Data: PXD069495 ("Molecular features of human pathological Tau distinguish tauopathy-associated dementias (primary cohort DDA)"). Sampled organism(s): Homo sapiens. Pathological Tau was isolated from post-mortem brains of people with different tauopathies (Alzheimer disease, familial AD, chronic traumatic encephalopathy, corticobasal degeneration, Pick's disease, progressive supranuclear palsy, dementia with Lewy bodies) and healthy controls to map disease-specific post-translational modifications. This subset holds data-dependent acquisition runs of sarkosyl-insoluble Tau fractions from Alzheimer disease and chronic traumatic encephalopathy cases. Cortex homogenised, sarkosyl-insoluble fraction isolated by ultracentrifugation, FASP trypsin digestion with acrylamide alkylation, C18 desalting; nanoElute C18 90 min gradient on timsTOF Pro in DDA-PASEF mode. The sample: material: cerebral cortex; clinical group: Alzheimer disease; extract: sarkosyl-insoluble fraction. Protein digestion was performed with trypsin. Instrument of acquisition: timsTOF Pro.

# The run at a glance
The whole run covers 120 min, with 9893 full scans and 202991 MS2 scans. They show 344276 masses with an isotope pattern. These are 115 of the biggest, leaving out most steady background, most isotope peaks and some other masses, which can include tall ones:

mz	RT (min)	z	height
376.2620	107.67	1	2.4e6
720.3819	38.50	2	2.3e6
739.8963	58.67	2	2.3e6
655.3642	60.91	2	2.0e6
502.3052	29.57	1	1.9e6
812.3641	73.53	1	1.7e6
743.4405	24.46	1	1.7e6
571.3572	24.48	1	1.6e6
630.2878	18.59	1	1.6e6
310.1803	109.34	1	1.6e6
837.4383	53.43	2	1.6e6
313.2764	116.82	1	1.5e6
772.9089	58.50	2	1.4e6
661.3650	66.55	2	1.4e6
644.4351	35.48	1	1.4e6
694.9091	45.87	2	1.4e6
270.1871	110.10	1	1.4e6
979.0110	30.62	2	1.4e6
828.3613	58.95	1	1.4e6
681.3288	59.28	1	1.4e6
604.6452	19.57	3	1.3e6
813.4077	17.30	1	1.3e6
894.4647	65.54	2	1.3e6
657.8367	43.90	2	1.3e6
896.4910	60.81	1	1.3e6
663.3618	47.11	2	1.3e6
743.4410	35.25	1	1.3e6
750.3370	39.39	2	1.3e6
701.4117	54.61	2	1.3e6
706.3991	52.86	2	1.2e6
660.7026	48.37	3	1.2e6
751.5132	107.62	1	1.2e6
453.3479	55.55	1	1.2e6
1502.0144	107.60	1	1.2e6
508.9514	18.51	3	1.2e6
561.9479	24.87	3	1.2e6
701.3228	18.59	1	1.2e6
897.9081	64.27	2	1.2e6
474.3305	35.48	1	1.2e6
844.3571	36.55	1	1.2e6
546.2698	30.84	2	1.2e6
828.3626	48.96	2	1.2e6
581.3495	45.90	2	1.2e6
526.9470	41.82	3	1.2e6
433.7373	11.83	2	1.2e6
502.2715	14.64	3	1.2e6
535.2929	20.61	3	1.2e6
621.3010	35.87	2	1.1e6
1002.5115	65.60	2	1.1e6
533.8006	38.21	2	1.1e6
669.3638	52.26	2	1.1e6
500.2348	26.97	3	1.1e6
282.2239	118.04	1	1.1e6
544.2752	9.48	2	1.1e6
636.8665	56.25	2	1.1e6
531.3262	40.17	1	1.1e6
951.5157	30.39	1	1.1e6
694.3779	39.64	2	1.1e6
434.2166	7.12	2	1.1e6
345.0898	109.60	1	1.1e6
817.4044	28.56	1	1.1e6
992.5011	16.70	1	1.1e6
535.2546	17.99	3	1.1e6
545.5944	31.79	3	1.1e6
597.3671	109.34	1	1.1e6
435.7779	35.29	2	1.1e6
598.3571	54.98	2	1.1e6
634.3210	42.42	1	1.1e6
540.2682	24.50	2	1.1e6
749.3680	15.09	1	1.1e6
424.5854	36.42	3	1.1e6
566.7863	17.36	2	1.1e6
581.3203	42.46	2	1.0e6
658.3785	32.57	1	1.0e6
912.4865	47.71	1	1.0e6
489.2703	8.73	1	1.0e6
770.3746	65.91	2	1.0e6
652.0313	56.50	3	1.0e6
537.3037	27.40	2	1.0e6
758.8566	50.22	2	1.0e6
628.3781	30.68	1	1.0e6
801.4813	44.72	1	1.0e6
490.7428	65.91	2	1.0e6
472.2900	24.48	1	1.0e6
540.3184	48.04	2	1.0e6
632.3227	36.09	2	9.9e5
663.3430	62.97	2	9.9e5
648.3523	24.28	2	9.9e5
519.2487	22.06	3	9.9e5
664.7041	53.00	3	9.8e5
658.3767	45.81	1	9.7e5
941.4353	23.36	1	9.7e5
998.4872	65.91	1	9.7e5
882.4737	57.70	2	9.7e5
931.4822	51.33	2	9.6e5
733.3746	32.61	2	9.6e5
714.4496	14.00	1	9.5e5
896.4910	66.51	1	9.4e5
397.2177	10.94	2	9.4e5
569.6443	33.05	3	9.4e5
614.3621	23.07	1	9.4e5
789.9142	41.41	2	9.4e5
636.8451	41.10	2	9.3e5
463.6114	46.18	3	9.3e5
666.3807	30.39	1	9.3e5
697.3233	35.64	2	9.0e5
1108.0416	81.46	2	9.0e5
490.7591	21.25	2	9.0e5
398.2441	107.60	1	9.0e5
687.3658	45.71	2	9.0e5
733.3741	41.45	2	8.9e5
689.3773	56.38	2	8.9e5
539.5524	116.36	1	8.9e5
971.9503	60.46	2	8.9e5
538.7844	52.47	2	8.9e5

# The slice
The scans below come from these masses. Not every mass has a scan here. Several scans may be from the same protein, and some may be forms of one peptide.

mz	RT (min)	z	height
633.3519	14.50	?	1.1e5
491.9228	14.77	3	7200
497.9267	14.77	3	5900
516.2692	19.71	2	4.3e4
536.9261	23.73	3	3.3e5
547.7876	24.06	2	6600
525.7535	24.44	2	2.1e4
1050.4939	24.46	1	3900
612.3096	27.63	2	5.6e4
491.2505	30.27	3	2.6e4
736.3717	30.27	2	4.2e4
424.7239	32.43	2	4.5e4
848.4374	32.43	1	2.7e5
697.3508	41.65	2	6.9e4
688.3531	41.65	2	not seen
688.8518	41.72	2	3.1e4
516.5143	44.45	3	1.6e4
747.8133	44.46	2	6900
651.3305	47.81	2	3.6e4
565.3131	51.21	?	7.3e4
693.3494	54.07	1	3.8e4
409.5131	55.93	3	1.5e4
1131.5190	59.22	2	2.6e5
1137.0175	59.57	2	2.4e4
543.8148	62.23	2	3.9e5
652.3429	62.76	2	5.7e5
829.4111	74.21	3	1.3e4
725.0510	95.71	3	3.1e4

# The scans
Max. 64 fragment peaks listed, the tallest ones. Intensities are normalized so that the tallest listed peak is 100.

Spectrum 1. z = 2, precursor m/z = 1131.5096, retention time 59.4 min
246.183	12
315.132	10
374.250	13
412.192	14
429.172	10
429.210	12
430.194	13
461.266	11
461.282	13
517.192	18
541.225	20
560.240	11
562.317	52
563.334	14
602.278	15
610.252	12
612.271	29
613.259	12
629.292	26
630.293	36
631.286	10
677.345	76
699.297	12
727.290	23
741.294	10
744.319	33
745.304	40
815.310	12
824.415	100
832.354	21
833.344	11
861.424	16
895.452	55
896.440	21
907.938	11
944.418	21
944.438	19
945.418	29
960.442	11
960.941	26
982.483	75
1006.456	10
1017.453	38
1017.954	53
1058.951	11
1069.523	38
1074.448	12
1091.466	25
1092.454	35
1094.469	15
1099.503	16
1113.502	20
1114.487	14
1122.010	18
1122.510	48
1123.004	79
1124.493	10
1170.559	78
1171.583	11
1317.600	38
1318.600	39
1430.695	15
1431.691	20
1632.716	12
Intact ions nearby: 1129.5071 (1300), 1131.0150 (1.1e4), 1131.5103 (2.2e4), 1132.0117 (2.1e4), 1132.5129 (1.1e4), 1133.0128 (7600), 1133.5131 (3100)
Top candidate: DLNSQ(+0.98)ADSLM(+15.99)TSSAFDTSQVK (80%); else DLN(+0.98)SQADSLM(+15.99)TSSAFDTSQVK (5%); else DLNSQADSLM(+15.99)TSSAFDTSQVK with an M+1 precursor (5%)
Source protein: Spectrin alpha chain, non-erythrocytic 1 (SPTAN1, Q13813)
What each peak is (top candidate): 246.183 [y2]; 461.266 [y4]; 562.317 [y5]; 677.345 [y6]; 824.415 [y7]; 895.452 [y8]; 982.483 [y9]; 1069.523 [y10]; 1170.559 [y11]; 1317.600 [y12]; 1430.695 [y13]; 1632.716 [y15]; 960.442 [y18^2]; 1017.453 [y19^2]; 430.194 [b4]; 745.304 [b7]; 945.418 [b9]; 1092.454 [b10]; 541.225 [b5-18]; 612.271 [b6-18]; 727.290 [b7-18]; 815.310 [b8-17]; 1074.448 [b10-18]; 1099.503 [precursor-64^2]; 1122.510 [precursor-18^2]; 1123.004 [precursor-17^2]; 1017.954 [y19^2 isotope]; 1318.600 [y12 isotope]; 1431.691 [y13 isotope]

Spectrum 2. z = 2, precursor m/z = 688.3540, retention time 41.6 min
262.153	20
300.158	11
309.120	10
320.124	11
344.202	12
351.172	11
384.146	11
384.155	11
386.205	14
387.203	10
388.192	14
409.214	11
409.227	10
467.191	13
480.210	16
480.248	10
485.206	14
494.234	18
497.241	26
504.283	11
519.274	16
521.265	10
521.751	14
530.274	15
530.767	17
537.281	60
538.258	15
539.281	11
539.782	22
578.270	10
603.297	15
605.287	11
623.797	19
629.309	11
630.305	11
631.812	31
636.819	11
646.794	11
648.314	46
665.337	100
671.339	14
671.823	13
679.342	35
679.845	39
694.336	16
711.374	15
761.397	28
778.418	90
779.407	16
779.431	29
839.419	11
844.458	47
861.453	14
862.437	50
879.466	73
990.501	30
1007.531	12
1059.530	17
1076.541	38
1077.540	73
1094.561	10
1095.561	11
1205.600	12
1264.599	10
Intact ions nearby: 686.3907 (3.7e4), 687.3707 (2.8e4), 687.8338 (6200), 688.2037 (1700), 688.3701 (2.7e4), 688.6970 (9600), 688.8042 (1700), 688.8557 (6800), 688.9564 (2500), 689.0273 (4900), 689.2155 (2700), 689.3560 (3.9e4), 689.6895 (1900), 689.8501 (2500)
Top candidate: LGES(-18.01)QTLQQFSR (85%)
Source protein: Spectrin alpha chain, non-erythrocytic 1 (SPTAN1, Q13813)
What each peak is: 262.153 [y2]; 409.214 [y3]; 537.281 [y4]; 665.337 [y5]; 778.418 [y6]; 879.466 [y7]; 1007.531 [y8]; 1076.541 [y9]; 1205.600 [y10]; 603.297 [y10^2]; 631.812 [y11^2]; 300.158 [b3]; 497.241 [b5]; 711.374 [b7]; 839.419 [b8]; 519.274 [y4-18]; 648.314 [y5-17]; 761.397 [y6-17]; 861.453 [y7-18]; 862.437 [y7-17]; 990.501 [y8-17]; 1059.530 [y9-17]; 530.274 [y9-17^2]; 351.172 [b4-18]; 480.210 [b5-17]; 694.336 [b7-17]; 679.342 [precursor-18^2]; 679.845 [precursor-17^2]; 384.155 [int(GES(-18.01)Q)]

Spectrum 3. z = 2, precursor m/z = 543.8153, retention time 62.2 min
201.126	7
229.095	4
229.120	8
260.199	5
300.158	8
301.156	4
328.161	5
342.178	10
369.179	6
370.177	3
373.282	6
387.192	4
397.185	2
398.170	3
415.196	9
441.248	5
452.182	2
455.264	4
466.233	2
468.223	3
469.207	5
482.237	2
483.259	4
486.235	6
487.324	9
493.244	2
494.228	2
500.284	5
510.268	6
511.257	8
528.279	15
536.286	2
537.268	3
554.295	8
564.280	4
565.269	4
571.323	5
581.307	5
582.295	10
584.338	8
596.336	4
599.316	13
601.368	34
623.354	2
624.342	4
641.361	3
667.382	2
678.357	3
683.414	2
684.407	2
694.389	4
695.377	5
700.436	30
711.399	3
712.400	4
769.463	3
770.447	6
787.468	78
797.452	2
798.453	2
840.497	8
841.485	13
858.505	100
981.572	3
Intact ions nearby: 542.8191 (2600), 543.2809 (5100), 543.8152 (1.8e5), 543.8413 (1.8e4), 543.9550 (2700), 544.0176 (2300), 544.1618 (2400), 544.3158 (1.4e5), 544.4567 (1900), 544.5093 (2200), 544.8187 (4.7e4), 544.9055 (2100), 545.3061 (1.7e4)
Top candidate: DLASVNNLLK (99%)
Source protein: Spectrin alpha chain, non-erythrocytic 1 (SPTAN1, Q13813)
What each peak is: 260.199 [y2]; 373.282 [y3]; 487.324 [y4]; 601.368 [y5]; 700.436 [y6]; 787.468 [y7]; 858.505 [y8]; 229.120 [b2]; 300.158 [b3]; 387.192 [b4]; 584.338 [y5-17]; 683.414 [y6-17]; 769.463 [y7-18]; 770.447 [y7-17]; 840.497 [y8-18]; 841.485 [y8-17]; 369.179 [b4-18]; 582.295 [b6-18]; 201.126 [a2]; 229.095 [int(NN)]; 328.161 [int(VNN)]; 342.178 [int(NNL)]; 415.196 [int(SVNN)]; 441.248 [int(VNNL)]; 455.264 [int(NNLL)]

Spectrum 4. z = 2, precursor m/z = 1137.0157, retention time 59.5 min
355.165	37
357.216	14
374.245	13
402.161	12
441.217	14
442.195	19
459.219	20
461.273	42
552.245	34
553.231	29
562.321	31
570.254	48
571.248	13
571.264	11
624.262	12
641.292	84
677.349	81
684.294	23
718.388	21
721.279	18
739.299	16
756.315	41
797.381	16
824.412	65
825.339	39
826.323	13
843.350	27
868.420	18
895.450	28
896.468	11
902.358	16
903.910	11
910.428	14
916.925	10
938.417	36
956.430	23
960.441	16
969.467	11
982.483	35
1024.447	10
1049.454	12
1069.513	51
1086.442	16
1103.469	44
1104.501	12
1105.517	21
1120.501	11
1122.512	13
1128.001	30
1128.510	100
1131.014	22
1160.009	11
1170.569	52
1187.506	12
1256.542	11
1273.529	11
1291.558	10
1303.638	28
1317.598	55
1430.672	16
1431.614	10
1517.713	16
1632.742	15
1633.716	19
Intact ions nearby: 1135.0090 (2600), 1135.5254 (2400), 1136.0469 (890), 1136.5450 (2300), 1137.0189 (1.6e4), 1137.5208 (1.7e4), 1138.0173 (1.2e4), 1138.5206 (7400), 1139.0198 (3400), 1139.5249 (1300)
Top candidate: DLNSQADS(+27.99)LMTSSAFDTSQVK (20%); else DLNS(+27.99)QADSLMTSSAFDTSQVK (10%)
Source protein: Spectrin alpha chain, non-erythrocytic 1 (SPTAN1, Q13813), if the peptide is right
What each peak is (top candidate): 374.245 [y3]; 461.273 [y4]; 562.321 [y5]; 677.349 [y6]; 824.412 [y7]; 895.450 [y8]; 982.483 [y9]; 1069.513 [y10]; 1170.569 [y11]; 1103.469 [b10]; 1291.558 [b12]; 357.216 [y3-17]; 1086.442 [b10-17]; 1187.506 [b11-17]; 1273.529 [b12-18]; 1431.614 [b14-18]; 1128.001 [precursor-18^2]; 1128.510 [precursor-17^2]; 402.161 [int(SQAD)]

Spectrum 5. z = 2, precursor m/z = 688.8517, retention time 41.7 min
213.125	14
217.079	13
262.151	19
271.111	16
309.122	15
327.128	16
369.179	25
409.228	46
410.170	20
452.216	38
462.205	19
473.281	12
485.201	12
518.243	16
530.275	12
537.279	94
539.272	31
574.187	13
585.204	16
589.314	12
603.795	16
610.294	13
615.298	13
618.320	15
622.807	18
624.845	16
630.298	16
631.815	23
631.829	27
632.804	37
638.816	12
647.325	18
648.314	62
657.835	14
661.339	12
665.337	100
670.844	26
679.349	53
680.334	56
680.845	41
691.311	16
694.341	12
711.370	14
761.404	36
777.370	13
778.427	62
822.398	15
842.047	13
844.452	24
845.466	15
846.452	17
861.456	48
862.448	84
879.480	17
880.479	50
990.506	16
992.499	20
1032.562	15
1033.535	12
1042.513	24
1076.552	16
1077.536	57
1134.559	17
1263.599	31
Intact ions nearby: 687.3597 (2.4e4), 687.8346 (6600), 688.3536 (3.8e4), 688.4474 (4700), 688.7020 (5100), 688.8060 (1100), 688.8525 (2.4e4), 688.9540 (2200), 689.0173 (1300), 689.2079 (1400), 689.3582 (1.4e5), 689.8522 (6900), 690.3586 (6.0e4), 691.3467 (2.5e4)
Relative to scan 2, the neutral mass is about 1.00 Da heavier. The peaks in common include scan 2's y2, y4, y5, y6 and y7. Shifted by that mass, divided by the ion's charge: scan 2's y9 to 1077.536, y10^2 to 603.795.
Top candidate: LGESQ(-17.03)TLQQFSR (55%); else LGESQTLQ(-17.03)QFSR (10%)
Source protein: Spectrin alpha chain, non-erythrocytic 1 (SPTAN1, Q13813), if the peptide is right
What each peak is (top candidate): 262.151 [y2]; 537.279 [y4]; 665.337 [y5]; 778.427 [y6]; 879.480 [y7]; 990.506 [y8]; 1077.536 [y9]; 539.272 [y9^2]; 603.795 [y10^2]; 1263.599 [y11]; 647.325 [y5-18]; 648.314 [y5-17]; 761.404 [y6-17]; 861.456 [y7-18]; 862.448 [y7-17]; 369.179 [b4-18]; 694.341 [b7-18]; 822.398 [b8-18]; 680.334 [precursor-17^2]

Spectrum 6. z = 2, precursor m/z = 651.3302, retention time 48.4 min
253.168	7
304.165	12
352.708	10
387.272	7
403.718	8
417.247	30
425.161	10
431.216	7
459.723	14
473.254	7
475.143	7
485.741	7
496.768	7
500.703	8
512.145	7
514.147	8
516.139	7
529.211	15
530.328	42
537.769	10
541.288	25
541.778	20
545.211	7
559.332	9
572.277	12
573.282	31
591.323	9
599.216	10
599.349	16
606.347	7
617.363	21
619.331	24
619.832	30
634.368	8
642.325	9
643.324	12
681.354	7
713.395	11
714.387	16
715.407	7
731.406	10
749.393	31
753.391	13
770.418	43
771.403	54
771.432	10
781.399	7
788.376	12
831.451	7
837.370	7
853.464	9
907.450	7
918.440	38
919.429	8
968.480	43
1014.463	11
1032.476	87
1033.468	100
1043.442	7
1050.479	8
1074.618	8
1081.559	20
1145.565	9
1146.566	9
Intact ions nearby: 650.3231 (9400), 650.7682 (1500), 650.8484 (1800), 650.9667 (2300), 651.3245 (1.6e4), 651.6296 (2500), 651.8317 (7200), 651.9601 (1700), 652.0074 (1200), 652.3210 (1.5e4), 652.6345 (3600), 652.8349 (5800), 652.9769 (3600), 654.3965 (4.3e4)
Top candidate: none found

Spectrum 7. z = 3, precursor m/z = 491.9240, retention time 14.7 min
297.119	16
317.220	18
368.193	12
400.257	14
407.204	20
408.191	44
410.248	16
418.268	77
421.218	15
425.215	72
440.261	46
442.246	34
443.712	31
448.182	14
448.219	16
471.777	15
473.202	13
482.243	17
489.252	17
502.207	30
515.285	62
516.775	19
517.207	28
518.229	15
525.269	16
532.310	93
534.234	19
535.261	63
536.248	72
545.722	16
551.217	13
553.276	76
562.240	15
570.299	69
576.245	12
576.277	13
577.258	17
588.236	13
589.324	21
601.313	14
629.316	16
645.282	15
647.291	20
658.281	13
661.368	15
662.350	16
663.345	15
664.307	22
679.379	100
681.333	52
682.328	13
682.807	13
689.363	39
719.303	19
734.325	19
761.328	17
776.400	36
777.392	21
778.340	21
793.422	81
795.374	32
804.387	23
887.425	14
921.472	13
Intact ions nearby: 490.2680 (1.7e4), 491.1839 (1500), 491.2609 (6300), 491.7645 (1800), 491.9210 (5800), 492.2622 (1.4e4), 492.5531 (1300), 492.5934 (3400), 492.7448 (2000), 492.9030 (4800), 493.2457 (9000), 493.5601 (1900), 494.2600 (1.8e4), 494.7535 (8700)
Top candidate: (-18.01)-EANKQQNFNTGIK (75%)
Source protein: Spectrin alpha chain, non-erythrocytic 1 (SPTAN1, Q13813), if the peptide is right
What each peak is: 317.220 [y3]; 418.268 [y4]; 532.310 [y5]; 679.379 [y6]; 793.422 [y7]; 921.472 [y8]; 525.269 [y9^2]; 589.324 [y10^2]; 297.119 [b3]; 425.215 [b4]; 553.276 [b5]; 681.333 [b6]; 795.374 [b7]; 400.257 [y4-18]; 515.285 [y5-17]; 661.368 [y6-18]; 662.350 [y6-17]; 776.400 [y7-17]; 407.204 [b4-18]; 408.191 [b4-17]; 535.261 [b5-18]; 536.248 [b5-17]; 664.307 [b6-17]; 778.340 [b7-17]

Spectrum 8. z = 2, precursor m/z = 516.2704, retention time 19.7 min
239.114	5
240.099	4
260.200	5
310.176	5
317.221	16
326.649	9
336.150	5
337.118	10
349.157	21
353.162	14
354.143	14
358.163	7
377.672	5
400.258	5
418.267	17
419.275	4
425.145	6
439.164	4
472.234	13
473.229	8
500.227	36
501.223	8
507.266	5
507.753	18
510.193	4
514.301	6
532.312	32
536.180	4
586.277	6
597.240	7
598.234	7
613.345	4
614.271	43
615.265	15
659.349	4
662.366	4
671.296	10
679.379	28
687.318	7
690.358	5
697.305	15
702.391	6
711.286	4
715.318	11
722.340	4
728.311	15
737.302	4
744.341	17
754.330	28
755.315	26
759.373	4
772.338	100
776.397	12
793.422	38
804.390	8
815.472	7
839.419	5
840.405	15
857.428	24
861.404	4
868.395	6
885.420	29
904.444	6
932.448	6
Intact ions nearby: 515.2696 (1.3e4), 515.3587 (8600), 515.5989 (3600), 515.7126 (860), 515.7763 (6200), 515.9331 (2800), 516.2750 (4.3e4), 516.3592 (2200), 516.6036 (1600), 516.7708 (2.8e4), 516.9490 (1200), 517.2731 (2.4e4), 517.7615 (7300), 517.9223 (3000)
Top candidate: not identified

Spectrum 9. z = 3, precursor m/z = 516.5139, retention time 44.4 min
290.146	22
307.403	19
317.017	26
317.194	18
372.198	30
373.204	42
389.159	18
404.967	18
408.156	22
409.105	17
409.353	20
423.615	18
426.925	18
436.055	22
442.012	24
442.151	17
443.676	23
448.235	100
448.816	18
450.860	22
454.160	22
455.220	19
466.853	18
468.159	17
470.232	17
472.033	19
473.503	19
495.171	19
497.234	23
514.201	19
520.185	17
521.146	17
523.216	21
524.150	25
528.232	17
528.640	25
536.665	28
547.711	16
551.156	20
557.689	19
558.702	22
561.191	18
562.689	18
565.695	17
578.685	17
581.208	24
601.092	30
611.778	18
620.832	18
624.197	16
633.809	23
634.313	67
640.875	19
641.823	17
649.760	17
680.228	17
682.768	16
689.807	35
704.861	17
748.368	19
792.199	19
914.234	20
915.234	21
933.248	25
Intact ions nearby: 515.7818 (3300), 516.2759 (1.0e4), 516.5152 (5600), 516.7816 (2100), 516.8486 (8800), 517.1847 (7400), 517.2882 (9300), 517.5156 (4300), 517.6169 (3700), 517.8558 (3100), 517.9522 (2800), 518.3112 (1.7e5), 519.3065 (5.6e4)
Top candidate: DC(+71.04)EQAENWMAAR, carrying an iron(III) ion in place of three protons (+52.911 Da) at an undetermined site (40%)
Source protein: Spectrin alpha chain, non-erythrocytic 1 (SPTAN1, Q13813), if the peptide is right
What each peak is: 317.194 [y3]; 448.235 [y4]; 634.313 [y5]; 748.368 [y6]; 472.033 [b3]; 914.234 [b7]; 915.234 [b7 isotope]

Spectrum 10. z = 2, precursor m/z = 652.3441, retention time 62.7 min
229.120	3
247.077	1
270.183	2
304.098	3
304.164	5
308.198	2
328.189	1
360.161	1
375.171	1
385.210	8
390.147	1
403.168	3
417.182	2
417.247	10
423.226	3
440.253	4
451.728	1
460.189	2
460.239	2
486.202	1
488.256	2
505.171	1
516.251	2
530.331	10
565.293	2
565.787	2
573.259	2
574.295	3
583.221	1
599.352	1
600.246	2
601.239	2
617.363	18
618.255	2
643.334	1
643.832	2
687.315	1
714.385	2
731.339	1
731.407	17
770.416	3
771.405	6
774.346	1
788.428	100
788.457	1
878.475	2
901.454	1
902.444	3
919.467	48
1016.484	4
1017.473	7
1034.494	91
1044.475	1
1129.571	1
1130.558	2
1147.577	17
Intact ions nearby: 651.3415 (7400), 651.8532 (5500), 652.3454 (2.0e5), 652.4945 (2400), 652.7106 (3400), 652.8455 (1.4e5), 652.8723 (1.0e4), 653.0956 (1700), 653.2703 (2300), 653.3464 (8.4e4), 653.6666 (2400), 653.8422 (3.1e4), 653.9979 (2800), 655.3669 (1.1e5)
Top candidate: GVIDMGNSLIER (99%)
Source protein: Spectrin alpha chain, non-erythrocytic 1 (SPTAN1, Q13813)
What each peak is: 304.164 [y2]; 417.247 [y3]; 530.331 [y4]; 617.363 [y5]; 731.407 [y6]; 788.428 [y7]; 919.467 [y8]; 460.239 [y8^2]; 1034.494 [y9]; 1147.577 [y10]; 574.295 [y10^2]; 270.183 [b3]; 385.210 [b4]; 516.251 [b5]; 687.315 [b7]; 774.346 [b8]; 1129.571 [b11]; 599.352 [y5-18]; 714.385 [y6-17]; 770.416 [y7-18]; 771.405 [y7-17]; 901.454 [y8-18]; 902.444 [y8-17]; 451.728 [y8-17^2]; 1016.484 [y9-18]; 1017.473 [y9-17]; 1130.558 [y10-17]; 565.293 [y10-18^2]; 565.787 [y10-17^2]; 488.256 [a5]; 643.334 [precursor-18^2]; 643.832 [precursor-17^2]; 229.120 [int(ID)]; 247.077 [int(DM)]; 304.098 [int(DMG)]; 328.189 [int(VID)]; 360.161 [int(IDM)]; 390.147 [int(MGNS)]; 417.182 [int(IDMG)]

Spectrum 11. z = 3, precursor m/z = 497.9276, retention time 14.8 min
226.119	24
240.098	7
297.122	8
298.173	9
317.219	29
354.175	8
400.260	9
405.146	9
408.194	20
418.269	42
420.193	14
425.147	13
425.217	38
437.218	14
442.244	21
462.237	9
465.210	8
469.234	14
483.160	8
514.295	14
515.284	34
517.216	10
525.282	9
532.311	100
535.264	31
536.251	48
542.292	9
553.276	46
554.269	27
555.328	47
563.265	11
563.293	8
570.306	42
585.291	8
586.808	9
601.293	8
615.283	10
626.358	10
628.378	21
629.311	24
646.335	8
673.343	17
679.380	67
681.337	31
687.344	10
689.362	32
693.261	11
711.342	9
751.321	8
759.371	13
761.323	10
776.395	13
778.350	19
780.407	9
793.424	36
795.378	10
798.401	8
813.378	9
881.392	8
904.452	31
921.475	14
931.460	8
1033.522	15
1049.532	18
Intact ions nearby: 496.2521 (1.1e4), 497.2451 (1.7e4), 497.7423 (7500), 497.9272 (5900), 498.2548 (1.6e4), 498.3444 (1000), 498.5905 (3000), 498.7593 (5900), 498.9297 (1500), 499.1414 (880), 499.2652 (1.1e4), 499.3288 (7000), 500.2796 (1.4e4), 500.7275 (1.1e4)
Top candidate: EANKQQNFNTGIK (99%)
Source protein: Spectrin alpha chain, non-erythrocytic 1 (SPTAN1, Q13813)
What each peak is: 317.219 [y3]; 418.269 [y4]; 532.311 [y5]; 679.380 [y6]; 793.424 [y7]; 921.475 [y8]; 1049.532 [y9]; 525.282 [y9^2]; 646.335 [y11^2]; 813.378 [b7]; 400.260 [y4-18]; 514.295 [y5-18]; 515.284 [y5-17]; 776.395 [y7-17]; 904.452 [y8-17]; 673.343 [y12-17^2]; 297.122 [b3-18]; 425.217 [b4-18]; 553.276 [b5-18]; 681.337 [b6-18]; 795.378 [b7-18]; 442.244 [int(ANKQ)]

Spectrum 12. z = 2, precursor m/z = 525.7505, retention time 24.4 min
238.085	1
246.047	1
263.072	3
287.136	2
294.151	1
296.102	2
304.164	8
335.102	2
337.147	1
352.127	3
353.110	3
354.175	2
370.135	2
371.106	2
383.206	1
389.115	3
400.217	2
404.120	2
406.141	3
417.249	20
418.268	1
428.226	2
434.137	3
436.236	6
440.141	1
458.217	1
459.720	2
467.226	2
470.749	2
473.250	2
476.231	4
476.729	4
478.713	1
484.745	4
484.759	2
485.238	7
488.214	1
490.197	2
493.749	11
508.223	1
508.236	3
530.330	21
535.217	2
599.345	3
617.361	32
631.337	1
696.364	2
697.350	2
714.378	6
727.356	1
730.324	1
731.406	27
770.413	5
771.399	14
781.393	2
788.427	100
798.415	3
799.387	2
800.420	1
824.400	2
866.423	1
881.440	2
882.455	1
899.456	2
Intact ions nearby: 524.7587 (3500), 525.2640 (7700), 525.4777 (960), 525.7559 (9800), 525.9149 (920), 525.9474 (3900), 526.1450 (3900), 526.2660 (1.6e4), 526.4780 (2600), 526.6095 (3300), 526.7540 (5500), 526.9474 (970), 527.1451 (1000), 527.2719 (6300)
Compared with scan 10, this peptide measures about 253.19 Da lighter. The peaks in common include that scan's y2, y3, y4, y5, y6 and y7. Shifted by that mass: that scan's b7 to 434.137 (b4 here).
Top candidate: DM(+15.99)GNSLIER (99%)
Source protein: Spectrin alpha chain, non-erythrocytic 1 (SPTAN1, Q13813)
What each peak is: 304.164 [y2]; 417.249 [y3]; 530.330 [y4]; 617.361 [y5]; 731.406 [y6]; 788.427 [y7]; 263.072 [b2]; 434.137 [b4]; 287.136 [y2-17]; 400.217 [y3-17]; 599.345 [y5-18]; 714.378 [y6-17]; 770.413 [y7-18]; 771.399 [y7-17]; 459.720 [y8-17^2]; 370.135 [b4-64]; 406.141 [a4]; 493.749 [precursor-64^2]

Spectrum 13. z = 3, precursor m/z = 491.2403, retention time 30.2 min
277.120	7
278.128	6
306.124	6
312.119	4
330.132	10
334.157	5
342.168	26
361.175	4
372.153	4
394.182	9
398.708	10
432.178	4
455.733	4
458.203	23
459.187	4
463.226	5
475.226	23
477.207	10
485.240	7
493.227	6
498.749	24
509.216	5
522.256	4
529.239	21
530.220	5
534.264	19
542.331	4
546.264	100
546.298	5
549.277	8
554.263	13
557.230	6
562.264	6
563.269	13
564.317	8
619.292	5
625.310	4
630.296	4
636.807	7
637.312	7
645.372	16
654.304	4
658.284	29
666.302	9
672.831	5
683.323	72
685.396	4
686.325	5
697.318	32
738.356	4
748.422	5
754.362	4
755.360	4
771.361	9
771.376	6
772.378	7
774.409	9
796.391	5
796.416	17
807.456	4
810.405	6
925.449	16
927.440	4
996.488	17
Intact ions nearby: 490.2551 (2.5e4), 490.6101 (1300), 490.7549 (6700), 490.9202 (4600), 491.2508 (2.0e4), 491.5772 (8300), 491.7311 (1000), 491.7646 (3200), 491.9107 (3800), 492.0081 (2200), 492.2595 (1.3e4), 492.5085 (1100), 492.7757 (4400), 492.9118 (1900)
Top candidate: QAFEAELHANADR (99%)
Source protein: Spectrin alpha chain, non-erythrocytic 1 (SPTAN1, Q13813)
What each peak is: 475.226 [y4]; 546.264 [y5]; 683.323 [y6]; 342.168 [y6^2]; 796.416 [y7]; 398.708 [y7^2]; 925.449 [y8]; 463.226 [y8^2]; 996.488 [y9]; 498.749 [y9^2]; 563.269 [y10^2]; 636.807 [y11^2]; 666.302 [y6-17]; 554.263 [y10-18^2]; 458.203 [b4-18]; 459.187 [b4-17]; 529.239 [b5-18]; 530.220 [b5-17]; 658.284 [b6-18]; 771.361 [b7-18]; 485.240 [precursor-18^3]; 277.120 [int(FE)]; 312.119 [int(EAE-18)]; 330.132 [int(EAE)]; 372.153 [int(ANAD)]; 394.182 [int(HANA)]; 637.312 [y11^2 isotope]

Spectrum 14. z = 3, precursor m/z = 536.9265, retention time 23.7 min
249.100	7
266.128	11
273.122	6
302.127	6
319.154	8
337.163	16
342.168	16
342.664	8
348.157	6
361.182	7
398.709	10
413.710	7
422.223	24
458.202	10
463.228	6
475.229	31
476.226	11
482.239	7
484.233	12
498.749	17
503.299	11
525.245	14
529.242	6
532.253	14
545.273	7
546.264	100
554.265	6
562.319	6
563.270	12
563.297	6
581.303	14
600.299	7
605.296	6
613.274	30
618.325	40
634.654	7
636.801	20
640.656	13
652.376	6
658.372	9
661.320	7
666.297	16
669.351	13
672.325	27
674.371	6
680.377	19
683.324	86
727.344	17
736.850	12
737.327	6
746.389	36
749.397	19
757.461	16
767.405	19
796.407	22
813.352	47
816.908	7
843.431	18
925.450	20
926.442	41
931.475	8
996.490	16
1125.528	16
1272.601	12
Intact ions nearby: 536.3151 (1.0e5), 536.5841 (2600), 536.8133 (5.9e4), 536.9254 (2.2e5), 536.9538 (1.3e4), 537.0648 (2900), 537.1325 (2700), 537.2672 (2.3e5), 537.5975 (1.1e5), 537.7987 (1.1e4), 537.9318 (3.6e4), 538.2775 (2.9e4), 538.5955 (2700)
Against scan 13, the neutral mass is about 137.06 Da heavier. Recurring here: scan 13's y7, y7^2, y8, y8^2, y9, y9^2, y10^2 and y11^2.
Top candidate: HQAFEAELHANADR (99%)
Source protein: Spectrin alpha chain, non-erythrocytic 1 (SPTAN1, Q13813)
What each peak is: 361.182 [y3]; 475.229 [y4]; 546.264 [y5]; 683.324 [y6]; 342.168 [y6^2]; 796.407 [y7]; 398.709 [y7^2]; 925.450 [y8]; 463.228 [y8^2]; 996.490 [y9]; 498.749 [y9^2]; 1125.528 [y10]; 563.270 [y10^2]; 1272.601 [y11]; 636.801 [y11^2]; 672.325 [y12^2]; 266.128 [b2]; 337.163 [b3]; 484.233 [b4]; 613.274 [b5]; 342.664 [b6^2]; 813.352 [b7]; 926.442 [b8]; 532.253 [b9^2]; 273.122 [y2-17]; 458.202 [y4-17]; 529.242 [y5-17]; 554.265 [y10-18^2]; 727.344 [y13-18^2]; 249.100 [b2-17]; 319.154 [b3-18]; 666.297 [b6-18]; 348.157 [int(AFE)]

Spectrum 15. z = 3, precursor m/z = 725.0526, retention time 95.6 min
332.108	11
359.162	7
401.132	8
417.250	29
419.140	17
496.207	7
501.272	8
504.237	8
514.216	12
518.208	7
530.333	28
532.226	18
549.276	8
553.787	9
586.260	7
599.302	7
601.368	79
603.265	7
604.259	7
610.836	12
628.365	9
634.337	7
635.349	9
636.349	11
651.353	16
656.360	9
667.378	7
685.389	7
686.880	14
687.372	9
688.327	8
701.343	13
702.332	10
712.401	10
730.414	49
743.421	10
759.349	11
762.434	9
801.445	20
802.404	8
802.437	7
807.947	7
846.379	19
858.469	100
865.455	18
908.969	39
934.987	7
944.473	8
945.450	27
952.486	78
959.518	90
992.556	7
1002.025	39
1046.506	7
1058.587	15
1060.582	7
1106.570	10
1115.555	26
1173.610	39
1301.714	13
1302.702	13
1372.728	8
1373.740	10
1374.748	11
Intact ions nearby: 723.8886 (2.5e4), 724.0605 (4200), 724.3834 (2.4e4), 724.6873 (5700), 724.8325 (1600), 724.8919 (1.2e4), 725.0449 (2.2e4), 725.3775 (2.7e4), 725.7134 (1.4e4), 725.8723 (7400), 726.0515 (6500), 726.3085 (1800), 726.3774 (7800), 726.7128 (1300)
Top candidate: GLVSSDELAKDVTGAEALLER (99%)
Source protein: Spectrin alpha chain, non-erythrocytic 1 (SPTAN1, Q13813)
What each peak is: 417.250 [y3]; 530.333 [y4]; 601.368 [y5]; 730.414 [y6]; 801.445 [y7]; 858.469 [y8]; 959.518 [y9]; 1058.587 [y10]; 1173.610 [y11]; 1301.714 [y12]; 651.353 [y12^2]; 1372.728 [y13]; 686.880 [y13^2]; 743.421 [y14^2]; 807.947 [y15^2]; 865.455 [y16^2]; 908.969 [y17^2]; 952.486 [y18^2]; 1002.025 [y19^2]; 688.327 [b7]; 1115.555 [b11]; 712.401 [y6-18]; 549.276 [b11-18^2]; 599.302 [b12-17^2]; 332.108 [int(SDE)]; 419.140 [int(SSDE)]; 1373.740 [y13 isotope]; 1374.748 [y13 2nd isotope]

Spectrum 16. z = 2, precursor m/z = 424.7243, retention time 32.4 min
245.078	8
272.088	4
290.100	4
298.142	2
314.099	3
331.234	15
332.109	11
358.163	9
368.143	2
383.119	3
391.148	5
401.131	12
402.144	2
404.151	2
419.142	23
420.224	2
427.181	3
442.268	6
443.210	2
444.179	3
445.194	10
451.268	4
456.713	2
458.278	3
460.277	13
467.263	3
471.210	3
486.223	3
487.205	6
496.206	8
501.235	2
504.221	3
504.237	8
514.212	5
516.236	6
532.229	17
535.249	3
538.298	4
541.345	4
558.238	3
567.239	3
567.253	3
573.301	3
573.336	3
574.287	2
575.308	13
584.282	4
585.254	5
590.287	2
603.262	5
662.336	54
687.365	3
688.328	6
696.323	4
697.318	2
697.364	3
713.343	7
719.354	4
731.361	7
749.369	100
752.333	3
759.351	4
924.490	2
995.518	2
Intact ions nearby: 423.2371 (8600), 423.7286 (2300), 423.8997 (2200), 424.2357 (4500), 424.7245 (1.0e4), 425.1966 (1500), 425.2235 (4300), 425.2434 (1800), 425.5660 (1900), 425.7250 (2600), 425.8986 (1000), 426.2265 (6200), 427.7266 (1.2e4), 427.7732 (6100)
Top candidate: VSSDELAK (99%)
Source protein: Spectrin alpha chain, non-erythrocytic 1 (SPTAN1, Q13813)
What each peak is: 331.234 [y3]; 460.277 [y4]; 575.308 [y5]; 662.336 [y6]; 749.369 [y7]; 442.268 [y4-18]; 731.361 [y7-18]; 245.078 [int(DE)]; 272.088 [int(SSD-18)]; 290.100 [int(SSD)]; 314.099 [int(SDE-18)]; 332.109 [int(SDE)]; 358.163 [int(DEL)]; 419.142 [int(SSDE)]; 445.194 [int(SDEL)]

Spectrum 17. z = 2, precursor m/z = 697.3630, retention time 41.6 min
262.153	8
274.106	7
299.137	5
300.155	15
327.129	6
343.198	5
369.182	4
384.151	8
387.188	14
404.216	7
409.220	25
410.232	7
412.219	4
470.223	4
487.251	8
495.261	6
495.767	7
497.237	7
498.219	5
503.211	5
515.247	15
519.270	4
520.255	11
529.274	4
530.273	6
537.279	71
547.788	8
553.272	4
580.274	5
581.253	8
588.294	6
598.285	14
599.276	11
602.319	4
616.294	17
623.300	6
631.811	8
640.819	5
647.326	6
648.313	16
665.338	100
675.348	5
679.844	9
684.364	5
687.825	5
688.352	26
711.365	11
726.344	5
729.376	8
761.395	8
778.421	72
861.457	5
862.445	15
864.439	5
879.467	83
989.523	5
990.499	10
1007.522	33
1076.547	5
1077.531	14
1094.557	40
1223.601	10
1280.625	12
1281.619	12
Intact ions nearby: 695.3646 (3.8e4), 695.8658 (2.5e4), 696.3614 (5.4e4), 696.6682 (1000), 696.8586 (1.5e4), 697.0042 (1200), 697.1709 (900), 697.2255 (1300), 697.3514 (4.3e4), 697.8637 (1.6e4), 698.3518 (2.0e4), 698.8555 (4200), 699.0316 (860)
Compared with scan 2, this peptide measures about 18.02 Da heavier. Shared peaks include scan 2's b3, y2, y3, y4, y5, y6, y7 and y8. Moved by the same mass, divided by the ion's charge: scan 2's b5 to 515.247, b7 to 729.376, y9 to 1094.557, y10 to 1223.601, y11^2 to 640.819.
Top candidate: LGESQTLQQFSR (99%)
Source protein: Spectrin alpha chain, non-erythrocytic 1 (SPTAN1, Q13813)
What each peak is: 262.153 [y2]; 409.220 [y3]; 537.279 [y4]; 665.338 [y5]; 778.421 [y6]; 879.467 [y7]; 1007.522 [y8]; 1094.557 [y9]; 547.788 [y9^2]; 1223.601 [y10]; 1280.625 [y11]; 640.819 [y11^2]; 300.155 [b3]; 387.188 [b4]; 515.247 [b5]; 616.294 [b6]; 729.376 [b7]; 519.270 [y4-18]; 520.255 [y4-17]; 647.326 [y5-18]; 648.313 [y5-17]; 761.395 [y6-17]; 861.457 [y7-18]; 862.445 [y7-17]; 989.523 [y8-18]; 990.499 [y8-17]; 495.261 [y8-18^2]; 1076.547 [y9-18]; 1077.531 [y9-17]; 631.811 [y11-18^2]; 369.182 [b4-18]; 497.237 [b5-18]; 498.219 [b5-17]; 598.285 [b6-18]; 711.365 [b7-18]; 487.251 [a5]; 688.352 [precursor-18^2]; 274.106 [int(GES)]; 343.198 [int(QTL)]; 495.767 [y8-18^2 isotope]; 1281.619 [y11 isotope]

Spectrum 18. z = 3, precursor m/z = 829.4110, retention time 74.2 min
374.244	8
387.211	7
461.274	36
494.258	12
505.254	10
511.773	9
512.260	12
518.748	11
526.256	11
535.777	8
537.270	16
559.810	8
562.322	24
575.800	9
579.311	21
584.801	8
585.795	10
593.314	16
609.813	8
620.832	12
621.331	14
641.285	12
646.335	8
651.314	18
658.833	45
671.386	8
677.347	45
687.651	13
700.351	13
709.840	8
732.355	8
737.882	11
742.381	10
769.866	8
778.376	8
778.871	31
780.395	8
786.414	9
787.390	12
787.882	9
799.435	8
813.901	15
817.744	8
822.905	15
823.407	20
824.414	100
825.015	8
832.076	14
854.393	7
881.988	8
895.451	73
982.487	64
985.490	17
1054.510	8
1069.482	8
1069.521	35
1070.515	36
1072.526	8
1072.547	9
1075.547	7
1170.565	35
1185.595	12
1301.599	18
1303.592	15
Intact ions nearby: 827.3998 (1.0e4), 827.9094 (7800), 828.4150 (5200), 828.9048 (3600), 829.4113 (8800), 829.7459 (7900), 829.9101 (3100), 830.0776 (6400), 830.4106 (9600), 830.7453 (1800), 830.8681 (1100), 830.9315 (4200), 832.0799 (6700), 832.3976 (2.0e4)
Top candidate: LKDLNSQADSLMTSSAFDTSQVK (99%)
Source protein: Spectrin alpha chain, non-erythrocytic 1 (SPTAN1, Q13813)
What each peak is: 374.244 [y3]; 461.274 [y4]; 562.322 [y5]; 677.347 [y6]; 824.414 [y7]; 895.451 [y8]; 982.487 [y9]; 1069.521 [y10]; 1170.565 [y11]; 585.795 [y11^2]; 1301.599 [y12]; 651.314 [y12^2]; 671.386 [b6]; 799.435 [b7]; 985.490 [b9]; 1072.526 [b10]; 1185.595 [b11]; 593.314 [b11^2]; 658.833 [b12^2]; 526.256 [y10-18^2]; 1054.510 [b10-18]; 584.801 [b11-17^2]; 700.351 [b13-18^2]; 787.390 [b15-18^2]; 787.882 [b15-17^2]; 822.905 [b16-18^2]; 823.407 [precursor-18^3]

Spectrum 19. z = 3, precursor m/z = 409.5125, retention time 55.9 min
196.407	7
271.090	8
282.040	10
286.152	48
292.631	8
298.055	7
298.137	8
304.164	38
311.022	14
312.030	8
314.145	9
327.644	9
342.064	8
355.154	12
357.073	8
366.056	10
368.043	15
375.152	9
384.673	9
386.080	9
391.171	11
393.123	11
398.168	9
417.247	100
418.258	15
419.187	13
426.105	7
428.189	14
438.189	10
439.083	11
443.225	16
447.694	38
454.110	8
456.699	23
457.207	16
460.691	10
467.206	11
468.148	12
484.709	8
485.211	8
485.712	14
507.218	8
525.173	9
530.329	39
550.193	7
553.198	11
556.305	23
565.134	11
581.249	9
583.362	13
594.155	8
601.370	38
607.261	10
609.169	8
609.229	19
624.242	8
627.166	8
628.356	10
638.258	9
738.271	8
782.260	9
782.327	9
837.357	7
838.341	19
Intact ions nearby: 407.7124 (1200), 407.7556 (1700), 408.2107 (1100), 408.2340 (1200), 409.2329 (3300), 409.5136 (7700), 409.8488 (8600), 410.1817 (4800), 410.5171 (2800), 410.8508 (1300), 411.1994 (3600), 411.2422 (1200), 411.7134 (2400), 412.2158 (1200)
Top candidate: DVTGAEALLER plus an iron(III) ion in place of three protons (+52.911 Da), site not determined (40%)
Source protein: Spectrin alpha chain, non-erythrocytic 1 (SPTAN1, Q13813), if the peptide is right
What each peak is: 304.164 [y2]; 417.247 [y3]; 530.329 [y4]; 601.370 [y5]; 286.152 [y2-18]; 583.362 [y5-18]; 298.137 [b3-18]; 311.022 [int(GAE(+52.91))]

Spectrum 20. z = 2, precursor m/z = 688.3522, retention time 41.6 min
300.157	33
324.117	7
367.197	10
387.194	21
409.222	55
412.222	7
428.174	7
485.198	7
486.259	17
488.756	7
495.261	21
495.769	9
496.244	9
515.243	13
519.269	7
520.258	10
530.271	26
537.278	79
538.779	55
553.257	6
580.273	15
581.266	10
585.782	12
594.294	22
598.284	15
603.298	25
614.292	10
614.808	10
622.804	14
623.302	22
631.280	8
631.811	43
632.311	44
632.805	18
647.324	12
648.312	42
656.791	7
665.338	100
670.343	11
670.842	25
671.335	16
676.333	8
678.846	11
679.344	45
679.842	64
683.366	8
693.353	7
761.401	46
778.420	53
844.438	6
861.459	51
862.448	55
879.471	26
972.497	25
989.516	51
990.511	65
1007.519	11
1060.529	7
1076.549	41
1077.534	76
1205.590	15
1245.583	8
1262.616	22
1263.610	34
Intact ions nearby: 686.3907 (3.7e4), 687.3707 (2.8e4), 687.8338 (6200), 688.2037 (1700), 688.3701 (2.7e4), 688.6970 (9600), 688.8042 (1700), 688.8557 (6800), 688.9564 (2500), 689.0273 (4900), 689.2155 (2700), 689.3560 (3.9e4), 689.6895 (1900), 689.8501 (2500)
Same precursor as scan 2 and at about the same time. A modification may sit on another residue here, which would move the fragments between the two sites. The peaks in common include scan 2's y3, y4, y5, y6, y9, y10, y10^2 and y11^2.
Top candidate: LGESQT(-18.01)LQQFSR (90%)
Source protein: Spectrin alpha chain, non-erythrocytic 1 (SPTAN1, Q13813)
What each peak is: 409.222 [y3]; 537.278 [y4]; 665.338 [y5]; 778.420 [y6]; 861.459 [y7]; 989.516 [y8]; 495.261 [y8^2]; 1076.549 [y9]; 538.779 [y9^2]; 1205.590 [y10]; 603.298 [y10^2]; 1262.616 [y11]; 631.811 [y11^2]; 300.157 [b3]; 387.194 [b4]; 515.243 [b5]; 598.284 [b6]; 519.269 [y4-18]; 520.258 [y4-17]; 647.324 [y5-18]; 648.312 [y5-17]; 761.401 [y6-17]; 844.438 [y7-17]; 972.497 [y8-17]; 486.259 [y8-18^2]; 530.271 [y9-17^2]; 594.294 [y10-18^2]; 1245.583 [y11-17]; 622.804 [y11-18^2]; 623.302 [y11-17^2]; 580.273 [b6-18]; 581.266 [b6-17]; 693.353 [b7-18]; 679.344 [precursor-18^2]; 679.842 [precursor-17^2]; 412.222 [int(SQT(-18.01)L)]; 632.311 [y11^2 isotope]

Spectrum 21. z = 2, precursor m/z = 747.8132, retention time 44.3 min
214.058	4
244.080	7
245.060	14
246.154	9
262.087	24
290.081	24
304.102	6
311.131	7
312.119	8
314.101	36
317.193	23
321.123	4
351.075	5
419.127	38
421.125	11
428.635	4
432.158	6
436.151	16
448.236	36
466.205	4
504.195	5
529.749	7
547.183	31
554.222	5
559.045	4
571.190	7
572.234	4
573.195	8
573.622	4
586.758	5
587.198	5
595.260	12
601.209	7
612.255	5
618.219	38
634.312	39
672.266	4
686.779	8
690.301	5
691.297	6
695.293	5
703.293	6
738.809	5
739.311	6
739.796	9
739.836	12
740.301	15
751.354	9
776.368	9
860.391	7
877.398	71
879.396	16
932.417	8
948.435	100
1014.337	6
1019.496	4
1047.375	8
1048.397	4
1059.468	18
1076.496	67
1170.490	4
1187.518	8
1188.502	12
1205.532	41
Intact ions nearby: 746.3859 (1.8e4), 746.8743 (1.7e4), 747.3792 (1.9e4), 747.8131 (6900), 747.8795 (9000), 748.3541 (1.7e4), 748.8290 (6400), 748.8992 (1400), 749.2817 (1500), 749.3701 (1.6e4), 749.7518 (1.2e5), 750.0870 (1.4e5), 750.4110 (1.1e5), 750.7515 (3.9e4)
Top candidate: DC(+71.04)EQAENWMAAR (99%)
Source protein: Spectrin alpha chain, non-erythrocytic 1 (SPTAN1, Q13813)
What each peak is: 246.154 [y2]; 317.193 [y3]; 448.236 [y4]; 634.312 [y5]; 877.398 [y7]; 948.435 [y8]; 1076.496 [y9]; 1205.532 [y10]; 690.301 [y11^2]; 290.081 [b2]; 419.127 [b3]; 547.183 [b4]; 618.219 [b5]; 1047.375 [b8]; 466.205 [y8-17^2]; 1059.468 [y9-17]; 529.749 [y9-18^2]; 1187.518 [y10-18]; 1188.502 [y10-17]; 262.087 [a2]; 738.809 [precursor-18^2]; 432.158 [int(C(+71.04)EQ)]; 739.311 [precursor-18^2 isotope]

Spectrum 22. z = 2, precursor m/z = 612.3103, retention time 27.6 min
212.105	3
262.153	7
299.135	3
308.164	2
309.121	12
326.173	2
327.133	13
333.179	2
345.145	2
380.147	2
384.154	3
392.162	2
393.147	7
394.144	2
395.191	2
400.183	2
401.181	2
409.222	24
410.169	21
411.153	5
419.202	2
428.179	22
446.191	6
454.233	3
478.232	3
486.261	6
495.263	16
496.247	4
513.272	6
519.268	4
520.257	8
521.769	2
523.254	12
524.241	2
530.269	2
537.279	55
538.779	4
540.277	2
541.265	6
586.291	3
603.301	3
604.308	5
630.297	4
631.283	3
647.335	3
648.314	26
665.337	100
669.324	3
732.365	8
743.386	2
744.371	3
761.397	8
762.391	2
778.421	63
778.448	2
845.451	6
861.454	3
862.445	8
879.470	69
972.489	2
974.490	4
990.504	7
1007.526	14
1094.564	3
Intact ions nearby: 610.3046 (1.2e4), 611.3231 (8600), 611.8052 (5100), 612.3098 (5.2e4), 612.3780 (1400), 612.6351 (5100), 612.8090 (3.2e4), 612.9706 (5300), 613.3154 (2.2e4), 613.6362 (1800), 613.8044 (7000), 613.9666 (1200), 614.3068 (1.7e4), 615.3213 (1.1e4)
Against scan 17, the neutral mass is about 170.11 Da lighter. Recurring here: scan 17's y2, y3, y4, y5, y6, y7, y8 and y9. Moved by the same mass: scan 17's b5 to 345.145 (b3 here), b6 to 446.191 (b4 here).
Top candidate: ESQTLQQFSR (99%)
Source protein: Spectrin alpha chain, non-erythrocytic 1 (SPTAN1, Q13813)
What each peak is: 262.153 [y2]; 409.222 [y3]; 537.279 [y4]; 665.337 [y5]; 778.421 [y6]; 879.470 [y7]; 1007.526 [y8]; 1094.564 [y9]; 345.145 [b3]; 446.191 [b4]; 519.268 [y4-18]; 520.257 [y4-17]; 647.335 [y5-18]; 648.314 [y5-17]; 761.397 [y6-17]; 861.454 [y7-18]; 862.445 [y7-17]; 990.504 [y8-17]; 495.263 [y8-18^2]; 538.779 [y9-18^2]; 327.133 [b3-18]; 428.179 [b4-18]; 541.265 [b5-18]; 669.324 [b6-18]; 603.301 [precursor-18^2]

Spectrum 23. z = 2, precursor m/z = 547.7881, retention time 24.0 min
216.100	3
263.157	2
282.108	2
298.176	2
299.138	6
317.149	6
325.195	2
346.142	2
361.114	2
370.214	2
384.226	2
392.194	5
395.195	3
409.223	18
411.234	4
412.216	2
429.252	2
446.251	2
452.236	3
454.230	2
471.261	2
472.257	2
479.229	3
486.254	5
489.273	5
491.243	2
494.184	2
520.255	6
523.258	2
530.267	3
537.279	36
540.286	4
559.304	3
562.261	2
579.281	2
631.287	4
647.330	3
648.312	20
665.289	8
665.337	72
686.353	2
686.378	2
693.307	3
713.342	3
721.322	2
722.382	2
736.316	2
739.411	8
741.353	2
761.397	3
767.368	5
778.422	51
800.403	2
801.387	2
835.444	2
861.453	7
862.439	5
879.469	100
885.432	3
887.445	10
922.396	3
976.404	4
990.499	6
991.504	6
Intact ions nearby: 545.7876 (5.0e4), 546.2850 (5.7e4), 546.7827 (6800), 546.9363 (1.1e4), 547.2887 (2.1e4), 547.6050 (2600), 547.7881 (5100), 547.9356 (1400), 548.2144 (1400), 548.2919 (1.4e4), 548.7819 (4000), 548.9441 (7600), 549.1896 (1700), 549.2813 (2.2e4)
Compared with scan 22, the neutral mass is about 129.04 Da lighter. Shared peaks include that scan's y3, y4, y5, y6 and y7. Moved by the same mass: scan 22's b3 to 216.100 (b2 here), b4 to 317.149 (b3 here).
Top candidate: SQTLQQFSR (99%)
Source protein: Spectrin alpha chain, non-erythrocytic 1 (SPTAN1, Q13813)
What each peak is: 409.223 [y3]; 537.279 [y4]; 665.337 [y5]; 778.422 [y6]; 879.469 [y7]; 216.100 [b2]; 317.149 [b3]; 686.353 [b6]; 392.194 [y3-17]; 520.255 [y4-17]; 647.330 [y5-18]; 648.312 [y5-17]; 761.397 [y6-17]; 861.453 [y7-18]; 862.439 [y7-17]; 990.499 [y8-17]; 299.138 [b3-18]; 412.216 [b4-18]; 540.286 [b5-18]; 471.261 [int(QTLQ)]; 991.504 [y8-17 isotope]

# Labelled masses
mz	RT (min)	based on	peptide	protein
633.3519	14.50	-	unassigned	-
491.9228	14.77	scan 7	(-18.01)-EANKQQNFNTGIK (uncertain)	SPTAN1, if the peptide is right
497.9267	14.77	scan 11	EANKQQNFNTGIK	SPTAN1
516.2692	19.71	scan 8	unassigned	-
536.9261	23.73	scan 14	HQAFEAELHANADR	SPTAN1
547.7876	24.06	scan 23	SQTLQQFSR	SPTAN1
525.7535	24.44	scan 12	DM(+15.99)GNSLIER	SPTAN1
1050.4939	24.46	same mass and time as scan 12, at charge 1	DM(+15.99)GNSLIER	SPTAN1
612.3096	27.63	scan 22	ESQTLQQFSR	SPTAN1
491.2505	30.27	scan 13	QAFEAELHANADR	SPTAN1
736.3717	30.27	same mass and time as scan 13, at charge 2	QAFEAELHANADR	SPTAN1
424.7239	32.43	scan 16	VSSDELAK	SPTAN1
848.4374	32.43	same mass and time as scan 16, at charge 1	VSSDELAK	SPTAN1
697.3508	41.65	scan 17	LGESQTLQQFSR	SPTAN1
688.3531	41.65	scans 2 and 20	LGESQT(-18.01)LQQFSR	SPTAN1
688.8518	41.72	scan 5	LGESQ(-17.03)TLQQFSR (uncertain)	SPTAN1, if the peptide is right
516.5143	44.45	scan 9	DC(+71.04)EQAENWMAAR and an iron(III) ion in place of three protons (+52.911 Da), position not fixed by the fragments (only a guess)	SPTAN1, if the peptide is right
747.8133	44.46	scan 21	DC(+71.04)EQAENWMAAR	SPTAN1
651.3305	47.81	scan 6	unassigned	-
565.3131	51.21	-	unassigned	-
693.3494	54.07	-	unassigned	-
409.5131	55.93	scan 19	DVTGAEALLER with an iron(III) ion in place of three protons (+52.911 Da) (unlocalised) (only a guess)	SPTAN1, if the peptide is right
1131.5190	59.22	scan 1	DLNSQ(+0.98)ADSLM(+15.99)TSSAFDTSQVK (modification uncertain)	SPTAN1
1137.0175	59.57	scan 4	DLNSQADS(+27.99)LMTSSAFDTSQVK (only a guess)	SPTAN1, if the peptide is right
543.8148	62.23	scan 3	DLASVNNLLK	SPTAN1
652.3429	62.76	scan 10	GVIDMGNSLIER	SPTAN1
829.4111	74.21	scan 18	LKDLNSQADSLMTSSAFDTSQVK	SPTAN1
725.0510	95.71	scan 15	GLVSSDELAKDVTGAEALLER	SPTAN1

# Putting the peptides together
- Scans 1, 2, 3, 10, 11, 12, 13, 14, 15, 16, 17, 18, 20, 21, 22 and 23: 14 peptides of Spectrin alpha chain, non-erythrocytic 1 (SPTAN1, Q13813). These scans cover residues 1360-1380, 1453-1464, 1547-1558, 1592-1605, 1608-1619, 1656-1668, 1689-1698 and 1714-1736 of its 2472 residues. Scans 4, 5, 7, 9 and 19 may belong here too.